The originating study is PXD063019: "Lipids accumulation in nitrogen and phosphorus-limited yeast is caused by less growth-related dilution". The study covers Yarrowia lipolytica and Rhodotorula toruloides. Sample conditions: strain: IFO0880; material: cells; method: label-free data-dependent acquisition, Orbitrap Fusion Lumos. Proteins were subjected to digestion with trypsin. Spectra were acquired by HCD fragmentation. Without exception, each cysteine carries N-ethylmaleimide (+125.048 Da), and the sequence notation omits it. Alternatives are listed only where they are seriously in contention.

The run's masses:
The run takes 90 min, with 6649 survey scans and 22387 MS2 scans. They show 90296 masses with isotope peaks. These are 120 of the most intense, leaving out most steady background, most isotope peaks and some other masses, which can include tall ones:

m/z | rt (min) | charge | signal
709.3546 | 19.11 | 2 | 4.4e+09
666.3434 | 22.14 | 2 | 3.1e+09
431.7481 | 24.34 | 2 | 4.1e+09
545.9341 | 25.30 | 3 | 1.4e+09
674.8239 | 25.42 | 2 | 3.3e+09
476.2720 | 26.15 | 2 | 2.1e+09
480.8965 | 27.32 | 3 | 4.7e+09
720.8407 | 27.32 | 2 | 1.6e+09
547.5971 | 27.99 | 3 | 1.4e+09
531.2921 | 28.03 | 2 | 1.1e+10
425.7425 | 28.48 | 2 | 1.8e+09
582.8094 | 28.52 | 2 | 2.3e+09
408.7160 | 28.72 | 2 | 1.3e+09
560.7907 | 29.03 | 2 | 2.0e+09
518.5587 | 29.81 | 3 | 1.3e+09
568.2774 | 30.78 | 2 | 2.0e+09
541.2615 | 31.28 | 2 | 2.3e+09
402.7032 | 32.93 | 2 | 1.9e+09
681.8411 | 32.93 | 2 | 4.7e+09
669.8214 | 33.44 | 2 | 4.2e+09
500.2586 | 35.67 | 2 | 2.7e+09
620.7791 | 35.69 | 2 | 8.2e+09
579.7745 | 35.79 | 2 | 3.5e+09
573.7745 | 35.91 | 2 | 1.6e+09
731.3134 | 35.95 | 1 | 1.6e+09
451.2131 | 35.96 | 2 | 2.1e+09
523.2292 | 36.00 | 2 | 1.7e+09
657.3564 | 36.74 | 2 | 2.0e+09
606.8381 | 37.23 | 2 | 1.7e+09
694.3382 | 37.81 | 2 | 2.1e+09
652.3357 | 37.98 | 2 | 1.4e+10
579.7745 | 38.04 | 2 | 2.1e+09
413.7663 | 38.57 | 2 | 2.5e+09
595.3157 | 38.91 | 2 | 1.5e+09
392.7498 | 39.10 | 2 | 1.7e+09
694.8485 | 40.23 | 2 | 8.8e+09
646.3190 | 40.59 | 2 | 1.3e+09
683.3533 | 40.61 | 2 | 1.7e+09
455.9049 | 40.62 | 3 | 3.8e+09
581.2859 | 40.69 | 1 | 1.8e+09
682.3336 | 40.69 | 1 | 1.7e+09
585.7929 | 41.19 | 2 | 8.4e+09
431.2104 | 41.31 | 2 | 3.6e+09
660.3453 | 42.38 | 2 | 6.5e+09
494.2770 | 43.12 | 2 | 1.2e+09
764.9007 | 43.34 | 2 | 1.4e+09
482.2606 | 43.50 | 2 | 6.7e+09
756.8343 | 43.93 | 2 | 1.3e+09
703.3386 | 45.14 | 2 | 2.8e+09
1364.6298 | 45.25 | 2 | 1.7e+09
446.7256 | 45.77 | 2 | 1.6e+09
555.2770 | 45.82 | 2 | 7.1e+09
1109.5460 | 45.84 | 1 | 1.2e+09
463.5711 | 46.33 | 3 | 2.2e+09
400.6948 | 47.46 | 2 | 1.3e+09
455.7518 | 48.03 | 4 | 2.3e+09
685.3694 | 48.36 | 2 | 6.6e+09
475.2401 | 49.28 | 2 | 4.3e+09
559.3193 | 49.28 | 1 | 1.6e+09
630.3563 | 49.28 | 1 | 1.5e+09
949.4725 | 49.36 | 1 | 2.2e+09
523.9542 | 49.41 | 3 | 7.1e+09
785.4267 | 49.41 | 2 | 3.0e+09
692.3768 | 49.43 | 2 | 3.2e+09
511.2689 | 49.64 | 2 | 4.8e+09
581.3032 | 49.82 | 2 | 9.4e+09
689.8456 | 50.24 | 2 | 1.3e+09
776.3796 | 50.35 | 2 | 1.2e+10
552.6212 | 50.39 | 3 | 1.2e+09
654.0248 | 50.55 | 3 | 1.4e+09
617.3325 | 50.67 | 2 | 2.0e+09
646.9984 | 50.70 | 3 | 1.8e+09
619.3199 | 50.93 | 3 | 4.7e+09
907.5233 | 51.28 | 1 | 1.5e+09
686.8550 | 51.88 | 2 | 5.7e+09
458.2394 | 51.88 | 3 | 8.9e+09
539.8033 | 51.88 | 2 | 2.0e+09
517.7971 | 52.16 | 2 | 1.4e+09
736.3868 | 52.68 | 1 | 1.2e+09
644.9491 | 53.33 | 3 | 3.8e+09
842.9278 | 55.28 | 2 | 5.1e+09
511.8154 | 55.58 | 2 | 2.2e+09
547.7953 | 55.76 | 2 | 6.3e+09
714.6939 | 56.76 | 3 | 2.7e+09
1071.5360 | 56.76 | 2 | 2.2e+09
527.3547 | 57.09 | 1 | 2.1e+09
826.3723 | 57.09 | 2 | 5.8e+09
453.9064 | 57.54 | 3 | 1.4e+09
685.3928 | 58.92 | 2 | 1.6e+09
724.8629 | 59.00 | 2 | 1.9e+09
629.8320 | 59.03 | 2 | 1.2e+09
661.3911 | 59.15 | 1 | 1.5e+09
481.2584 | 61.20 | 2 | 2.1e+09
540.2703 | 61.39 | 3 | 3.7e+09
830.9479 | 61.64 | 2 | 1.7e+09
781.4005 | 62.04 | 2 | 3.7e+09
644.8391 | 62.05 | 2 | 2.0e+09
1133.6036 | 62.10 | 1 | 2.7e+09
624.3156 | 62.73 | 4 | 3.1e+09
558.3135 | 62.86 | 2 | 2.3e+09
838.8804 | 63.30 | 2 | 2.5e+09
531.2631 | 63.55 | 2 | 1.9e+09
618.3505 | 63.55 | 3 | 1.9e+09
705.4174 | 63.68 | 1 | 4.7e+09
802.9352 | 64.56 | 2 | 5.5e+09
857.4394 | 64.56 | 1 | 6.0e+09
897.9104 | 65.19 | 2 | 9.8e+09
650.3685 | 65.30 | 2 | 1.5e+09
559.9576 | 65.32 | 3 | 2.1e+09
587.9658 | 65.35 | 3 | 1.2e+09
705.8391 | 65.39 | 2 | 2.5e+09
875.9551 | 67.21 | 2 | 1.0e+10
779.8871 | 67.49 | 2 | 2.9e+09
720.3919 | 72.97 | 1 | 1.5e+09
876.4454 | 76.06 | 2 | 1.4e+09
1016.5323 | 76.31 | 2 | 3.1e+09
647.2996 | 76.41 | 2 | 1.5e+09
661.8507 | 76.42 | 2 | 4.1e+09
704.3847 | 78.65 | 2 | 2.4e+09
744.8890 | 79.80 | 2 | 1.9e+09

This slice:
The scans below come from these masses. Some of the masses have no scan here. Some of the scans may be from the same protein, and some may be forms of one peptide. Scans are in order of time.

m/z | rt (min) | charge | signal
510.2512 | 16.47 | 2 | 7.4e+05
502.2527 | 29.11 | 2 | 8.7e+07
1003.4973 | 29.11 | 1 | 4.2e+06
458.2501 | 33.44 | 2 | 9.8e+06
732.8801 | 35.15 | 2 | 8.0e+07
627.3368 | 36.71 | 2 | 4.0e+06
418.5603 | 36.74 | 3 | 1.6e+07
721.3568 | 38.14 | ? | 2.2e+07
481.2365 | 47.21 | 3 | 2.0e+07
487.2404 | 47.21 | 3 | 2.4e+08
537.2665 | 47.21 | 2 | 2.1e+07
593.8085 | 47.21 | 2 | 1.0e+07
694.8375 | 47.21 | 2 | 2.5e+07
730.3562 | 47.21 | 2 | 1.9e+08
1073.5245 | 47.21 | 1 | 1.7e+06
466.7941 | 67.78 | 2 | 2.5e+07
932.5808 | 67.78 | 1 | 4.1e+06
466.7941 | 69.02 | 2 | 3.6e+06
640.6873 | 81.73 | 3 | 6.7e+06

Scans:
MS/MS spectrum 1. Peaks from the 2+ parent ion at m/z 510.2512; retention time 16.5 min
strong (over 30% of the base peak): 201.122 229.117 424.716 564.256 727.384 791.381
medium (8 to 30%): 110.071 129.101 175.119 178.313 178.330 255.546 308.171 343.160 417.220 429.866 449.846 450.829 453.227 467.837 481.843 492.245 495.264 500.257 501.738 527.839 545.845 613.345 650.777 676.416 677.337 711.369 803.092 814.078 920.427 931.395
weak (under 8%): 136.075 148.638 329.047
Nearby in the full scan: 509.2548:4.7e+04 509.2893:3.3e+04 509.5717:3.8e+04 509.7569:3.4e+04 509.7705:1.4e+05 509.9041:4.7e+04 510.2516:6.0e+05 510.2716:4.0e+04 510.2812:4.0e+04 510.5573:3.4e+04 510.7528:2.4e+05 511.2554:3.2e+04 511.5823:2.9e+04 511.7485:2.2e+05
Fragment matches: {"175.119": "y1", "201.122": "a2", "229.117": "b2", "343.160": "b3", "417.220": "y3", "500.257": "y4-CH4SO", "501.738": "precursor-NH3²⁺", "564.256": "y4", "613.345": "y5-CH4SO", "677.337": "y5", "727.384": "y6-CH4SO", "791.381": "y6", "920.427": "y7"}
Call: VENLM(+15.99)NQR (99%)
From: BY PROTMAP: gi|472580944|gb|EMS18705.1| transcription factor [Rhodosporidium toruloides NP11] gi|647402669|emb|CDR48882.1| RHTO0S21e00892g1_1 [Rhodosporidium toruloides] (FGENESH: predicted gene_9.83, A0A0K3CNX2)

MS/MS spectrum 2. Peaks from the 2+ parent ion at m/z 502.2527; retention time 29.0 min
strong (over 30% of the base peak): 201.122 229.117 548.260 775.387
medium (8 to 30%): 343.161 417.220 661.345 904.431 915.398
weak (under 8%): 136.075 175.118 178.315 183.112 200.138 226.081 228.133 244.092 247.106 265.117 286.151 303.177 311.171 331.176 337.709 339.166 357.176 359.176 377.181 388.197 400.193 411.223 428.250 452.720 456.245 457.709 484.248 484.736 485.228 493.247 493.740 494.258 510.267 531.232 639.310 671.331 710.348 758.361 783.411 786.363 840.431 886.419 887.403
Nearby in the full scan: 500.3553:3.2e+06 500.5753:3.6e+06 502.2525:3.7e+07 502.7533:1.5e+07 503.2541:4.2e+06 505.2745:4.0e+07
Against scan 1, the neutral mass is about 16.00 Da lighter. The peaks in common include that scan's b2, b3, y1 and y3. Moved by the same mass: scan 1's y4 to 548.260, y5 to 661.345, y6 to 775.387, y7 to 904.431.
Fragment matches: {"175.118": "y1", "200.138": "internal NL-CO", "201.122": "a2", "226.081": "internal EN-H2O", "228.133": "internal NL", "229.117": "b2", "244.092": "internal EN", "286.151": "y2-NH3", "303.177": "y2", "331.176": "y5²⁺", "339.166": "internal ENL-H2O", "343.161": "b3", "357.176": "internal ENL", "359.176": "internal NLM", "388.197": "y6²⁺", "400.193": "y3-NH3", "417.220": "y3", "428.250": "a4", "452.720": "y7²⁺", "456.245": "b4", "493.247": "precursor-H2O²⁺", "493.740": "precursor-NH3²⁺", "531.232": "y4-NH3", "548.260": "y4", "661.345": "y5", "758.361": "y6-NH3", "775.387": "y6", "886.419": "y7-H2O", "887.403": "y7-NH3", "904.431": "y7"}
Call: VENLMNQR (99%)
From: BY PROTMAP: gi|472580944|gb|EMS18705.1| transcription factor [Rhodosporidium toruloides NP11] gi|647402669|emb|CDR48882.1| RHTO0S21e00892g1_1 [Rhodosporidium toruloides] (FGENESH: predicted gene_9.83, A0A0K3CNX2)

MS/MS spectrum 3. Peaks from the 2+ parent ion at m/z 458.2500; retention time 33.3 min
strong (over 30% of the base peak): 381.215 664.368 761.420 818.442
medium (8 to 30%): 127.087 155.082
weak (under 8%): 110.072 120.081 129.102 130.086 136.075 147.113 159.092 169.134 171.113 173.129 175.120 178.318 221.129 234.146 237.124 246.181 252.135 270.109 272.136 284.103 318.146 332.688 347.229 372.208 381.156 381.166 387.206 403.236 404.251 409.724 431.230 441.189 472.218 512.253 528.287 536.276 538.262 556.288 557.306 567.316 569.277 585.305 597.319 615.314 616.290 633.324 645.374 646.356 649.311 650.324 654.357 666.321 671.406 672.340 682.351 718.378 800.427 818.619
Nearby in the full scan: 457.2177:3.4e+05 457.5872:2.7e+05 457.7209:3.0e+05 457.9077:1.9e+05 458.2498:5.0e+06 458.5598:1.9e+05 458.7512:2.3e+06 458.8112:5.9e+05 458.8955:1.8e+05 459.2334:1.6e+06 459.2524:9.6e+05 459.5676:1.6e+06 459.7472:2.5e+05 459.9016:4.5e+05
Fragment matches: {"127.087": "a2", "129.102": "y1-H2O", "130.086": "y1-NH3", "136.075": "imm. Y", "147.113": "y1", "155.082": "b2", "171.113": "internal GL", "234.146": "y2", "252.135": "b3", "318.146": "internal PYG", "332.688": "y6²⁺", "347.229": "y3", "372.208": "y7-H2O²⁺", "381.215": "y7²⁺", "404.251": "y4", "409.724": "y8²⁺", "431.230": "internal PYGL", "512.253": "b5", "528.287": "internal PPYGL", "567.316": "y5", "569.277": "b6", "615.314": "internal PPYGLS", "646.356": "y6-H2O", "664.368": "y6", "682.351": "b7", "761.420": "y7", "800.427": "y8-H2O", "818.442": "y8"}
Call: PGPPYGLSK (99%)
From: tRNA (guanine(26)-N(2))-dimethyltransferase (FGENESH: predicted gene_15.164, A0A0K3CQN6)

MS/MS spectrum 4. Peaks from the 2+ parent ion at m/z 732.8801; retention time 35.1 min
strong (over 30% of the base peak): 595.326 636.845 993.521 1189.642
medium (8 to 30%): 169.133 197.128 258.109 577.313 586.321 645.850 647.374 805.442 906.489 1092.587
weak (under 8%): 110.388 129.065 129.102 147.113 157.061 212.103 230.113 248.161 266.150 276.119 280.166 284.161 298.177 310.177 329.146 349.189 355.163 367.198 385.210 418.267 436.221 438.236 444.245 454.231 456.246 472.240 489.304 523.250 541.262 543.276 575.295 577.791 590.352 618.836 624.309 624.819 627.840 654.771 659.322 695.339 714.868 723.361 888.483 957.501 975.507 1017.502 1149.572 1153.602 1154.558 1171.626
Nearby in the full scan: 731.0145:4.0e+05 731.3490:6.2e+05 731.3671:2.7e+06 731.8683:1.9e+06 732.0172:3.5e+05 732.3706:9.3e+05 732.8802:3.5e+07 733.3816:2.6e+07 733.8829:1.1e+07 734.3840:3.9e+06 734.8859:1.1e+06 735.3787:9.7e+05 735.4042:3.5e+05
Fragment matches: {"129.065": "internal AG", "129.102": "y1-H2O", "147.113": "y1", "157.061": "b2-H2O", "169.133": "internal PV-CO", "197.128": "internal PV", "212.103": "internal GTA-H2O", "230.113": "internal GTA", "248.161": "y2", "258.109": "b3-H2O", "266.150": "internal PVS-H2O", "276.119": "b3", "280.166": "internal TPV-H2O", "284.161": "internal PVS", "298.177": "internal TPV", "355.163": "b4-H2O", "385.210": "internal STPV", "418.267": "y4", "444.245": "a5", "454.231": "b5-H2O", "456.246": "internal PVSTA", "472.240": "b5", "489.304": "y5", "541.262": "b6-H2O", "543.276": "internal PVSTAS", "586.321": "y13-H2O²⁺", "590.352": "y6", "595.326": "y13²⁺", "636.845": "y14-H2O²⁺", "645.850": "y14²⁺", "647.374": "y7", "805.442": "y9", "888.483": "y10-H2O", "906.489": "y10", "975.507": "y11-H2O", "993.521": "y11", "1092.587": "y12", "1171.626": "y13-H2O", "1189.642": "y13"}
Call: SSTPVSTASGTAGLTK (99%)
From: Other/SCY1 protein kinase (AAT19DRAFT_15193, A0A2T0A6T6)

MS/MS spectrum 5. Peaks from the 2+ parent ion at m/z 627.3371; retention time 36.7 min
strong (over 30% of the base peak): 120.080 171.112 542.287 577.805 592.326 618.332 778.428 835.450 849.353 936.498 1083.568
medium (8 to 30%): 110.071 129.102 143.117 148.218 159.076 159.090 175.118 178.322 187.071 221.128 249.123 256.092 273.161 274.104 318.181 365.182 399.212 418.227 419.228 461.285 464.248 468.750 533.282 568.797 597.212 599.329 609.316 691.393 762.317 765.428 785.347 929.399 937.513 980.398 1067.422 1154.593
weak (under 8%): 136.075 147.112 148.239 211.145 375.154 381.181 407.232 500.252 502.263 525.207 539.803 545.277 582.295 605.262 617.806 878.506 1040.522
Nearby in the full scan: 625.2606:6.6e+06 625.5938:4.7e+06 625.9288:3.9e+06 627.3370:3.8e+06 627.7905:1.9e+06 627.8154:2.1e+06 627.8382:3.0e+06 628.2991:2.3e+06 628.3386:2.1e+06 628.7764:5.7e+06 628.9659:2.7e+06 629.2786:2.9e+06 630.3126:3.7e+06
Fragment matches: {"120.080": "imm. F", "129.102": "y1-H2O", "143.117": "a2", "147.112": "y1", "159.076": "internal TG", "171.112": "b2", "221.128": "internal FT-CO", "249.123": "internal FT", "318.181": "b3", "418.227": "y8²⁺", "419.228": "b4", "461.285": "y4", "468.750": "y9²⁺", "533.282": "y10-H2O²⁺", "542.287": "y10²⁺", "545.277": "b6-H2O", "568.797": "y11-H2O²⁺", "577.805": "y11²⁺", "592.326": "y5", "618.332": "precursor-H2O²⁺", "691.393": "y6", "778.428": "y7", "835.450": "y8", "936.498": "y9", "1083.568": "y10", "1154.593": "y11"}
Call: VAFTGSVMTGRK (99%)
From: BY PROTMAP: gi|472581701|gb|EMS19424.1| aldehyde dehydrogenase, mitochondrial [Rhodosporidium toruloides NP11] gi|647398335|emb|CDR42149.1| RHTO0S06e10352g1_1 [Rhodosporidium toruloides] (FGENESH: predicted gene_3.594, A0A0K3CCJ4)

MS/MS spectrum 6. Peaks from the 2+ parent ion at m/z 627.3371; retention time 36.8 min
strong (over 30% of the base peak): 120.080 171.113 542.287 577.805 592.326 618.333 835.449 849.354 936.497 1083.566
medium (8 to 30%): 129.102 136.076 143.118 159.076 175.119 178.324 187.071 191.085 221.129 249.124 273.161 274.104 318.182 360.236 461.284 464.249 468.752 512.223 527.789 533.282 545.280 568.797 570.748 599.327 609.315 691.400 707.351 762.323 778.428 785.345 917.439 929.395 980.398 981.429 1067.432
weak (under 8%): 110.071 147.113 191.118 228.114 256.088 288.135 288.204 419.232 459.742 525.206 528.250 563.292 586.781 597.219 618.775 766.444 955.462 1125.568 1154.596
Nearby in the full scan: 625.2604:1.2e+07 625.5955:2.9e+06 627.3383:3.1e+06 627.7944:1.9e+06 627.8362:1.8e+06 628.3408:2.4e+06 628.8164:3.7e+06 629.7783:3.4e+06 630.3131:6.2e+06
Same precursor as scan 5 and at about the same time. The peaks in common include that scan's y7, y8, y9, y9²⁺, y10, y10²⁺, y11 and y11²⁺.
Fragment matches: {"120.080": "imm. F", "129.102": "y1-H2O", "143.118": "a2", "147.113": "y1", "159.076": "internal TG", "171.113": "b2", "221.129": "internal FT-CO", "249.124": "internal FT", "318.182": "b3", "360.236": "y3", "419.232": "b4", "459.742": "y9-H2O²⁺", "461.284": "y4", "468.752": "y9²⁺", "533.282": "y10-H2O²⁺", "542.287": "y10²⁺", "545.280": "b6-H2O", "568.797": "y11-H2O²⁺", "577.805": "y11²⁺", "592.326": "y5", "618.333": "precursor-H2O²⁺", "691.400": "y6", "778.428": "y7", "835.449": "y8", "936.497": "y9", "1083.566": "y10", "1154.596": "y11"}
Call: VAFTGSVMTGRK (99%)
From: BY PROTMAP: gi|472581701|gb|EMS19424.1| aldehyde dehydrogenase, mitochondrial [Rhodosporidium toruloides NP11] gi|647398335|emb|CDR42149.1| RHTO0S06e10352g1_1 [Rhodosporidium toruloides] (FGENESH: predicted gene_3.594, A0A0K3CCJ4)

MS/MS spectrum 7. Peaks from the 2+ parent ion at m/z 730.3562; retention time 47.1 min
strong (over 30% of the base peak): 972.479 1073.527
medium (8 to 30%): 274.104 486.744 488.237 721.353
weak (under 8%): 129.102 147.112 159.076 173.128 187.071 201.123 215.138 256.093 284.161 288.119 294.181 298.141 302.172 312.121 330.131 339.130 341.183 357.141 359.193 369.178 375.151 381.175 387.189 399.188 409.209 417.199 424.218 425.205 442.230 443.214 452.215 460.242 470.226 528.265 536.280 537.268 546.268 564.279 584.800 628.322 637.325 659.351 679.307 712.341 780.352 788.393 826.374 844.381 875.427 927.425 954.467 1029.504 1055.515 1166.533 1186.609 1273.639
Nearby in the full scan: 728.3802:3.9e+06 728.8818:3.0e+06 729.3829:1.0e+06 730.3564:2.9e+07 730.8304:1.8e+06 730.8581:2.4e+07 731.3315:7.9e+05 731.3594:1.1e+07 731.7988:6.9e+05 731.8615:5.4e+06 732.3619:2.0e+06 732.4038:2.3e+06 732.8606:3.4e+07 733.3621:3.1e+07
Fragment matches: {"129.102": "y1-H2O", "147.112": "y1", "159.076": "a2", "173.128": "internal SL-CO", "187.071": "b2", "201.123": "internal SL", "215.138": "internal LT", "256.093": "b3-H2O", "274.104": "b3", "284.161": "internal SLT-H2O", "294.181": "y2", "302.172": "internal SLT", "359.193": "a4", "369.178": "b4-H2O", "387.189": "b4", "409.209": "y3", "417.199": "internal DSLT", "460.242": "a5", "470.226": "b5-H2O", "486.744": "y8²⁺", "488.237": "b5", "537.268": "y9²⁺", "546.268": "y4", "564.279": "internal PSELH", "584.800": "y10-H2O²⁺", "628.322": "y11-H2O²⁺", "637.325": "y11²⁺", "659.351": "y5", "679.307": "internal PSELHD", "721.353": "precursor-H2O²⁺", "788.393": "y6", "875.427": "y7", "954.467": "y8-H2O", "972.479": "y8", "1055.515": "y9-H2O", "1073.527": "y9", "1166.533": "b11", "1186.609": "y10", "1273.639": "y11"}
Call: ADSLTPSELHDFK (99%)
From: RHTO0S10e07316g1_1 (RHTO0S_10e07316g, A0A061B5N6)

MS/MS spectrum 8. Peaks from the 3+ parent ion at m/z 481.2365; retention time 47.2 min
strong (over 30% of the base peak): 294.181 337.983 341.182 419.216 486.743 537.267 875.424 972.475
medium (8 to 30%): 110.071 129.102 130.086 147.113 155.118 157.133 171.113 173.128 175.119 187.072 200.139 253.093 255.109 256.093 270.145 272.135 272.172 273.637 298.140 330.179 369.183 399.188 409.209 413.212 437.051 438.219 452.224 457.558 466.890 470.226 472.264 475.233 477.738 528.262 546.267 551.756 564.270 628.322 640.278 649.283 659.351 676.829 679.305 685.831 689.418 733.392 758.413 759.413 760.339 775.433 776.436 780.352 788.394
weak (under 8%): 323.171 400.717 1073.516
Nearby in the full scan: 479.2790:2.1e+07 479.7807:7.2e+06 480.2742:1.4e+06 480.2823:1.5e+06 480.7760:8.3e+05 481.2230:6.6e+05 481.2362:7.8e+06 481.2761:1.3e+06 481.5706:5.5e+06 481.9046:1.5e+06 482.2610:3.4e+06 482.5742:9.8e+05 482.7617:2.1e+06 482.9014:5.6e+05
Compared with scan 7, the neutral mass is about 18.01 Da lighter. Shared peaks include that scan's y4, y5, y6, y7, y8, y8²⁺, y9 and y9²⁺. Shifted by that mass, divided by the ion's charge: that scan's b3 to 256.093, b5 to 470.226, y11²⁺ to 628.322.
Fragment matches: {"110.071": "imm. H", "129.102": "y1-H2O", "130.086": "y1-NH3", "147.113": "y1", "187.072": "b2", "253.093": "internal HD", "256.093": "b3", "273.637": "y4²⁺", "294.181": "y2", "298.140": "internal DS(-18.01)L", "330.179": "y5²⁺", "399.188": "internal DS(-18.01)LT", "409.209": "y3", "419.216": "y11³⁺", "438.219": "y7²⁺", "457.558": "y12³⁺", "470.226": "b5", "475.233": "precursor-H2O³⁺", "477.738": "y8-H2O²⁺", "486.743": "y8²⁺", "528.262": "y4-H2O", "537.267": "y9²⁺", "546.267": "y4", "628.322": "y11²⁺", "659.351": "y5", "676.829": "y12-H2O²⁺", "679.305": "internal PSELHD", "685.831": "y12²⁺", "788.394": "y6", "875.424": "y7", "972.475": "y8", "1073.516": "y9"}
Call: ADS(-18.01)LTPSELHDFK (75%); ADSLT(-18.01)PSELHDFK (10%); something unlisted (15%)
Same sequence; the site is what is uncertain.
From: RHTO0S10e07316g1_1 (RHTO0S_10e07316g, A0A061B5N6)

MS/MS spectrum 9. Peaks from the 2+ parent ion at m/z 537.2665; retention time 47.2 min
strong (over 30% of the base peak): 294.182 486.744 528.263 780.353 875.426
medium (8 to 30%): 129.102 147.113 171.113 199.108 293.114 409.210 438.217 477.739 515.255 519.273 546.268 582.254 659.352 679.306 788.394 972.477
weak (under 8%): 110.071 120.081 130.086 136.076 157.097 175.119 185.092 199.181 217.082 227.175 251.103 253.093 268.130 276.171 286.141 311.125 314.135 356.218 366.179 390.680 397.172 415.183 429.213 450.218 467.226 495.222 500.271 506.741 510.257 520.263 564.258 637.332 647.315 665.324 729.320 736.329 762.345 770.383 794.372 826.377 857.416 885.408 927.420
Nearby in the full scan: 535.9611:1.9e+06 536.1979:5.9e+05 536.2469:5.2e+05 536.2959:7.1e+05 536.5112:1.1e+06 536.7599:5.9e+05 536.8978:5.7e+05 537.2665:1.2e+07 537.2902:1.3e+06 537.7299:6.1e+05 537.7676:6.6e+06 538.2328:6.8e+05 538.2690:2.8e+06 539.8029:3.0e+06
Compared with scan 7, this peptide measures about 386.18 Da lighter. The two peak together, so the shorter may have broken off the longer in the ion source. The peaks in common include scan 7's y2, y3, y4, y5, y6, y7, y8 and y8²⁺. Moved by the same mass: that scan's b11 to 780.353 (b7 here).
Fragment matches: {"110.071": "imm. H", "120.081": "imm. F", "129.102": "y1-H2O", "130.086": "y1-NH3", "147.113": "y1", "157.097": "internal PS-CO", "171.113": "a2", "185.092": "internal PS", "199.108": "b2", "217.082": "internal SE", "253.093": "internal HD", "268.130": "b3-H2O", "276.171": "y2-H2O", "286.141": "b3", "294.182": "y2", "314.135": "internal PSE", "366.179": "internal LHD", "390.680": "b7²⁺", "397.172": "b4-H2O", "409.210": "y3", "415.183": "b4", "429.213": "y7-H2O²⁺", "438.217": "y7²⁺", "467.226": "internal SELH", "477.739": "y8-H2O²⁺", "486.744": "y8²⁺", "495.222": "internal ELHD", "500.271": "a5", "510.257": "b5-H2O", "528.263": "b5", "546.268": "y4", "637.332": "a6", "647.315": "b6-H2O", "659.352": "y5", "665.324": "b6", "679.306": "internal PSELHD", "762.345": "b7-H2O", "770.383": "y6-H2O", "780.353": "b7", "788.394": "y6", "857.416": "y7-H2O", "875.426": "y7", "927.420": "b8", "972.477": "y8"}
Call: TPSELHDFK (99%)
From: RHTO0S10e07316g1_1 (RHTO0S_10e07316g, A0A061B5N6)

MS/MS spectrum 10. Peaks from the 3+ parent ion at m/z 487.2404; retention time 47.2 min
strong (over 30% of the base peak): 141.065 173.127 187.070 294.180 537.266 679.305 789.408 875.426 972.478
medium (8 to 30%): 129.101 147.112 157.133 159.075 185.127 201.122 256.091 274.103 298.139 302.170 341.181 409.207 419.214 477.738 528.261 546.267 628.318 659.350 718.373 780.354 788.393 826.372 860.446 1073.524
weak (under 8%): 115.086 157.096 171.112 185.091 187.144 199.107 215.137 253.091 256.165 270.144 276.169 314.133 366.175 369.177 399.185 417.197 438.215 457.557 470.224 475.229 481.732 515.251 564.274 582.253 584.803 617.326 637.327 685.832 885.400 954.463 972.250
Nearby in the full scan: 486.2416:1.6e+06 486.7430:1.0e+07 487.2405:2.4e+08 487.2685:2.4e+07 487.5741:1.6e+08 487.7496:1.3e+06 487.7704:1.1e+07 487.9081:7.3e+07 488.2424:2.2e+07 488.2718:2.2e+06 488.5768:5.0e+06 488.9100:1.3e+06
The same neutral mass as scan 7, at another charge and at about the same time. The peaks in common include scan 7's y4, y5, y6, y7, y8, y9, y9²⁺ and y11²⁺.
Fragment matches: {"129.101": "y1-H2O", "147.112": "y1", "157.096": "internal PS-CO", "159.075": "a2", "171.112": "internal TP-CO", "173.127": "internal SL-CO", "185.091": "internal PS", "187.070": "b2", "187.144": "internal LT-CO", "199.107": "internal TP", "201.122": "internal SL", "215.137": "internal LT", "253.091": "internal HD", "256.091": "b3-H2O", "274.103": "b3", "276.169": "y2-H2O", "294.180": "y2", "302.170": "internal SLT", "314.133": "internal PSE", "366.175": "internal LHD", "369.177": "b4-H2O", "409.207": "y3", "417.197": "internal DSLT", "438.215": "y7²⁺", "470.224": "b5-H2O", "477.738": "y8-H2O²⁺", "528.261": "y4-H2O", "537.266": "y9²⁺", "546.267": "y4", "564.274": "internal PSELH", "584.803": "y10-H2O²⁺", "628.318": "y11-H2O²⁺", "637.327": "y11²⁺", "659.350": "y5", "679.305": "internal PSELHD", "685.832": "y12-H2O²⁺", "788.393": "y6", "875.426": "y7", "954.463": "y8-H2O", "972.478": "y8", "1073.524": "y9"}
Call: ADSLTPSELHDFK (99%)
From: RHTO0S10e07316g1_1 (RHTO0S_10e07316g, A0A061B5N6)
Likely co-fragmented peptide: LAATDVLDR (2+), giving b2 185.127, b3 256.165, y5 617.326, y6 718.373, y7 789.408, y8 860.446

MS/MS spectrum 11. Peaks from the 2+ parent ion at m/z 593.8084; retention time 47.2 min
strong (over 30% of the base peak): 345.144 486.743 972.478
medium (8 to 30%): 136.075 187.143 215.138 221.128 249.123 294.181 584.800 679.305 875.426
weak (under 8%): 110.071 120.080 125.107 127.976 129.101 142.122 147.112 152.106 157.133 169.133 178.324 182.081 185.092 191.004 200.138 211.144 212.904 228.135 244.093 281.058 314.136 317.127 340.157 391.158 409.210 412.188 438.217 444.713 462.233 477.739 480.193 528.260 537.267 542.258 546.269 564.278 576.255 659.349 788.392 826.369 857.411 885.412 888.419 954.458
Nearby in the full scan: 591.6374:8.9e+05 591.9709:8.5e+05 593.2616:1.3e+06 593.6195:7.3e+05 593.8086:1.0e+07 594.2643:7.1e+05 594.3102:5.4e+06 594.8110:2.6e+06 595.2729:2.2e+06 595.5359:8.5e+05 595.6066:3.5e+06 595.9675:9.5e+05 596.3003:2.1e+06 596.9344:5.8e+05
Relative to scan 9, the neutral mass is about 113.08 Da heavier. The two peak together, so the shorter may have broken off the longer in the ion source. The peaks in common include scan 9's y3, y4, y5, y6, y7, y7²⁺, y8 and y8²⁺. Shifted by that mass: that scan's b4 to 528.260 (b5 here).
Fragment matches: {"110.071": "imm. H", "120.080": "imm. F", "129.101": "y1-H2O", "147.112": "y1", "185.092": "internal PS", "187.143": "a2", "215.138": "b2", "294.181": "y2", "314.136": "internal PSE", "409.210": "y3", "438.217": "y7²⁺", "477.739": "y8-H2O²⁺", "486.743": "y8²⁺", "528.260": "b5", "537.267": "y9²⁺", "546.269": "y4", "564.278": "internal PSELH", "584.800": "precursor-H2O²⁺", "659.349": "y5", "679.305": "internal PSELHD", "788.392": "y6", "857.411": "y7-H2O", "875.426": "y7", "954.458": "y8-H2O", "972.478": "y8"}
Call: LTPSELHDFK (99%)
From: RHTO0S10e07316g1_1 (RHTO0S_10e07316g, A0A061B5N6)

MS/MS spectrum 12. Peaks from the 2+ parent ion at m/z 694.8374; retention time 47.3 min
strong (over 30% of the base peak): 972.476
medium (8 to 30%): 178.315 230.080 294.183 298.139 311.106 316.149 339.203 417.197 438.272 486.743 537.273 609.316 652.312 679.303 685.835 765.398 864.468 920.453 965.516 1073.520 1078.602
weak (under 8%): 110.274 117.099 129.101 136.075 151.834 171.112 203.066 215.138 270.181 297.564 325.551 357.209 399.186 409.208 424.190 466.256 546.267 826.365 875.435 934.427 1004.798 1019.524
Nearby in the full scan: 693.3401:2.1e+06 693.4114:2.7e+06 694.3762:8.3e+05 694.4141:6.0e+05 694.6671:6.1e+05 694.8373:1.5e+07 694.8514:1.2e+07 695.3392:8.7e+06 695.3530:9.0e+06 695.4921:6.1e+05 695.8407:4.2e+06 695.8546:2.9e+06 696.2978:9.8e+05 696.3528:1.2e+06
Against scan 7, this peptide measures about 71.04 Da lighter. The two peak together, so the shorter may have broken off the longer in the ion source. Shared peaks include scan 7's y2, y3, y4, y7, y8, y8²⁺, y9 and y9²⁺. Moved by the same mass: scan 7's b3 to 203.066 (b2 here), b4 to 316.149 (b3 here), b5 to 417.197 (b4 here).
Fragment matches: {"129.101": "y1-H2O", "203.066": "b2", "215.138": "internal LT", "294.183": "y2", "298.139": "b3-H2O", "316.149": "b3", "399.186": "b4-H2O", "409.208": "y3", "417.197": "b4", "486.743": "y8²⁺", "537.273": "y9²⁺", "546.267": "y4", "679.303": "internal PSELHD", "685.835": "precursor-H2O²⁺", "875.435": "y7", "972.476": "y8", "1073.520": "y9"}
Call: DSLTPSELHDFK (99%)
From: RHTO0S10e07316g1_1 (RHTO0S_10e07316g, A0A061B5N6)

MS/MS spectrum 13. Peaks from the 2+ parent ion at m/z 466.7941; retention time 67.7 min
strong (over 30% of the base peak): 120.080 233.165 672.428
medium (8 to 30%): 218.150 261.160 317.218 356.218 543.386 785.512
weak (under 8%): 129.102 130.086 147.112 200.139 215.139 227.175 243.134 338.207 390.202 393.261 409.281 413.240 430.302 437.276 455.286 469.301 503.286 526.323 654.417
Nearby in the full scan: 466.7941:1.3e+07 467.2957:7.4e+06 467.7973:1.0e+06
Fragment matches: {"120.080": "imm. F", "129.102": "y1-H2O", "130.086": "y1-NH3", "147.112": "y1", "200.139": "y2-H2O", "215.139": "internal IE-CO", "218.150": "y2", "227.175": "internal IL", "233.165": "a2", "243.134": "internal IE", "261.160": "b2", "317.218": "y3", "338.207": "internal IEI-H2O", "356.218": "internal IEI", "390.202": "b3", "393.261": "y7²⁺", "430.302": "y4", "455.286": "internal EILV", "469.301": "internal IEIL", "503.286": "b4", "543.386": "y5", "654.417": "y6-H2O", "672.428": "y6", "785.512": "y7"}
Call: FIEILVAK (99%)
From: BY PROTMAP: gi|472581701|gb|EMS19424.1| aldehyde dehydrogenase, mitochondrial [Rhodosporidium toruloides NP11] gi|647398335|emb|CDR42149.1| RHTO0S06e10352g1_1 [Rhodosporidium toruloides] (FGENESH: predicted gene_3.594, A0A0K3CCJ4)

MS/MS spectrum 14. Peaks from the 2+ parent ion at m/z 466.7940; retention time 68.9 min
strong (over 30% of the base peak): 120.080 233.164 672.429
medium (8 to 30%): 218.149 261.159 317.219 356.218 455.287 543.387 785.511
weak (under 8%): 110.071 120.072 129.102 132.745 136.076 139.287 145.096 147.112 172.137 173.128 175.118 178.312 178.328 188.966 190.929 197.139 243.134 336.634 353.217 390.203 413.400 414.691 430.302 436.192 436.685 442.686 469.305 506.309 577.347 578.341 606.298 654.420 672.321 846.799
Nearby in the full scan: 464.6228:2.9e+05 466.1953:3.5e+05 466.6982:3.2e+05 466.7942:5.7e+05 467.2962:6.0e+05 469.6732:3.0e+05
The same precursor as scan 13. The peaks in common include scan 13's b3, y1, y2, y3, y4, y5, y6 and y7.
Fragment matches: {"120.080": "imm. F", "129.102": "y1-H2O", "147.112": "y1", "218.149": "y2", "233.164": "a2", "243.134": "internal IE", "261.159": "b2", "317.219": "y3", "356.218": "internal IEI", "390.203": "b3", "430.302": "y4", "455.287": "internal EILV", "469.305": "internal IEIL", "543.387": "y5", "654.420": "y6-H2O", "672.429": "y6", "785.511": "y7"}
Call: FIEILVAK (99%)
From: BY PROTMAP: gi|472581701|gb|EMS19424.1| aldehyde dehydrogenase, mitochondrial [Rhodosporidium toruloides NP11] gi|647398335|emb|CDR42149.1| RHTO0S06e10352g1_1 [Rhodosporidium toruloides] (FGENESH: predicted gene_3.594, A0A0K3CCJ4)

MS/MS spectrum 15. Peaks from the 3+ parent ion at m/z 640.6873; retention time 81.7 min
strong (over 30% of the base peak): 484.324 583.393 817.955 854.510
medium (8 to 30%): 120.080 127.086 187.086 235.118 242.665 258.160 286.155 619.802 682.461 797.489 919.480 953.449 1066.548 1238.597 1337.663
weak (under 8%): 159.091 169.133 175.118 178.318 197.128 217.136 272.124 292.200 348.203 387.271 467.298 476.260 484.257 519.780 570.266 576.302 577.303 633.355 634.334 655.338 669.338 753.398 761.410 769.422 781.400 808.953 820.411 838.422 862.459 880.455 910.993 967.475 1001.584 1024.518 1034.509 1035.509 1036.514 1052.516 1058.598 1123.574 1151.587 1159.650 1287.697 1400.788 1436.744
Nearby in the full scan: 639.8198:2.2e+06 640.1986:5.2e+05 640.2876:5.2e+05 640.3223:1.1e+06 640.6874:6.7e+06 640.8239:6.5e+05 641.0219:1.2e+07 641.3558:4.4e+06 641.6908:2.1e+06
Fragment matches: {"120.080": "imm. F", "159.091": "imm. W", "169.133": "internal VP-CO", "175.118": "y1", "197.128": "internal VP", "235.118": "internal PH", "242.665": "y4²⁺", "258.160": "a2", "272.124": "internal GDV", "286.155": "b2", "292.200": "y5²⁺", "348.203": "internal PHL", "387.271": "y3", "467.298": "y4-NH3", "476.260": "internal PHLQ", "484.324": "y4", "583.393": "y5", "619.802": "b11²⁺", "633.355": "b5", "634.334": "internal PHLQTG", "669.338": "b12²⁺", "682.461": "y6", "761.410": "b6", "769.422": "y14²⁺", "797.489": "y7", "808.953": "y15-H2O²⁺", "817.955": "y15²⁺", "854.510": "y8", "862.459": "b7", "910.993": "y16²⁺", "919.480": "b8", "1001.584": "y9", "1058.598": "y10", "1066.548": "b9", "1123.574": "b10", "1159.650": "y11", "1238.597": "b11", "1287.697": "y12", "1337.663": "b12", "1400.788": "y13", "1436.744": "b13"}
Call: VWPHLQTGFGDVVPVIR (99%)
From: Other/SCY1 protein kinase (AAT19DRAFT_15193, A0A2T0A6T6)

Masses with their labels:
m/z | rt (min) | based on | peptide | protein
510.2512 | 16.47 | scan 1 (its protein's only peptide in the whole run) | VENLM(+15.99)NQR | BY PROTMAP: gi|472580944|gb|EMS18705.1| transcription factor [Rhodosporidium toruloides NP11] gi|647402669|emb|CDR48882.1| RHTO0S21e00892g1_1 [Rhodosporidium toruloides] (A0A0K3CNX2) (rests on one peptide)
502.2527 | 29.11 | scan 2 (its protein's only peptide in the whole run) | VENLMNQR | BY PROTMAP: gi|472580944|gb|EMS18705.1| transcription factor [Rhodosporidium toruloides NP11] gi|647402669|emb|CDR48882.1| RHTO0S21e00892g1_1 [Rhodosporidium toruloides] (A0A0K3CNX2) (rests on one peptide)
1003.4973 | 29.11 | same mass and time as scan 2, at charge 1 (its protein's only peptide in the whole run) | VENLMNQR | BY PROTMAP: gi|472580944|gb|EMS18705.1| transcription factor [Rhodosporidium toruloides NP11] gi|647402669|emb|CDR48882.1| RHTO0S21e00892g1_1 [Rhodosporidium toruloides] (A0A0K3CNX2) (rests on one peptide)
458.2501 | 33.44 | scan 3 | PGPPYGLSK | tRNA (guanine(26)-N(2))-dimethyltransferase (A0A0K3CQN6)
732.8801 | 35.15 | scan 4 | SSTPVSTASGTAGLTK | Other/SCY1 protein kinase (A0A2T0A6T6)
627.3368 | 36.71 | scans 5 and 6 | VAFTGSVMTGRK | BY PROTMAP: gi|472581701|gb|EMS19424.1| aldehyde dehydrogenase, mitochondrial [Rhodosporidium toruloides NP11] gi|647398335|emb|CDR42149.1| RHTO0S06e10352g1_1 [Rhodosporidium toruloides] (A0A0K3CCJ4)
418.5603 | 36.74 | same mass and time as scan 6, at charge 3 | VAFTGSVMTGRK | BY PROTMAP: gi|472581701|gb|EMS19424.1| aldehyde dehydrogenase, mitochondrial [Rhodosporidium toruloides NP11] gi|647398335|emb|CDR42149.1| RHTO0S06e10352g1_1 [Rhodosporidium toruloides] (A0A0K3CCJ4)
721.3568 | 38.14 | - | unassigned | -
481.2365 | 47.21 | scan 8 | ADS(-18.01)LTPSELHDFK (site uncertain) | RHTO0S10e07316g1_1 (A0A061B5N6)
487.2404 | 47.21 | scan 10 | ADSLTPSELHDFK | RHTO0S10e07316g1_1 (A0A061B5N6)
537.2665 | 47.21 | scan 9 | TPSELHDFK | RHTO0S10e07316g1_1 (A0A061B5N6)
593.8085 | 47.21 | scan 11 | LTPSELHDFK | RHTO0S10e07316g1_1 (A0A061B5N6)
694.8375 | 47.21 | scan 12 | DSLTPSELHDFK | RHTO0S10e07316g1_1 (A0A061B5N6)
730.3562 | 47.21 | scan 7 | ADSLTPSELHDFK | RHTO0S10e07316g1_1 (A0A061B5N6)
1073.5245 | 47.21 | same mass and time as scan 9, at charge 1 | TPSELHDFK | RHTO0S10e07316g1_1 (A0A061B5N6)
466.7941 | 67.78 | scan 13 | FIEILVAK | BY PROTMAP: gi|472581701|gb|EMS19424.1| aldehyde dehydrogenase, mitochondrial [Rhodosporidium toruloides NP11] gi|647398335|emb|CDR42149.1| RHTO0S06e10352g1_1 [Rhodosporidium toruloides] (A0A0K3CCJ4)
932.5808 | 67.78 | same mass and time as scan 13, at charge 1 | FIEILVAK | BY PROTMAP: gi|472581701|gb|EMS19424.1| aldehyde dehydrogenase, mitochondrial [Rhodosporidium toruloides NP11] gi|647398335|emb|CDR42149.1| RHTO0S06e10352g1_1 [Rhodosporidium toruloides] (A0A0K3CCJ4)
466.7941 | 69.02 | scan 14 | FIEILVAK | BY PROTMAP: gi|472581701|gb|EMS19424.1| aldehyde dehydrogenase, mitochondrial [Rhodosporidium toruloides NP11] gi|647398335|emb|CDR42149.1| RHTO0S06e10352g1_1 [Rhodosporidium toruloides] (A0A0K3CCJ4)
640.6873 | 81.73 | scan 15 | VWPHLQTGFGDVVPVIR | Other/SCY1 protein kinase (A0A2T0A6T6)

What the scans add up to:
- Scans 4 and 15: 2 peptides of Other/SCY1 protein kinase (AAT19DRAFT_15193, A0A2T0A6T6). These scans cover residues 443-459 and 944-959 of its 986 residues.
- Scans 5, 6, 13 and 14: 2 peptides of BY PROTMAP: gi|472581701|gb|EMS19424.1| aldehyde dehydrogenase, mitochondrial [Rhodosporidium toruloides NP11] gi|647398335|emb|CDR42149.1| RHTO0S06e10352g1_1 [Rhodosporidium toruloides] (FGENESH: predicted gene_3.594, A0A0K3CCJ4). These scans cover residues 277-288 and 354-361 of its 541 residues.
- Scans 7, 8, 9, 10, 11 and 12: 4 peptides of RHTO0S10e07316g1_1 (RHTO0S_10e07316g, A0A061B5N6). These scans cover residues 166-178 of its 407 residues.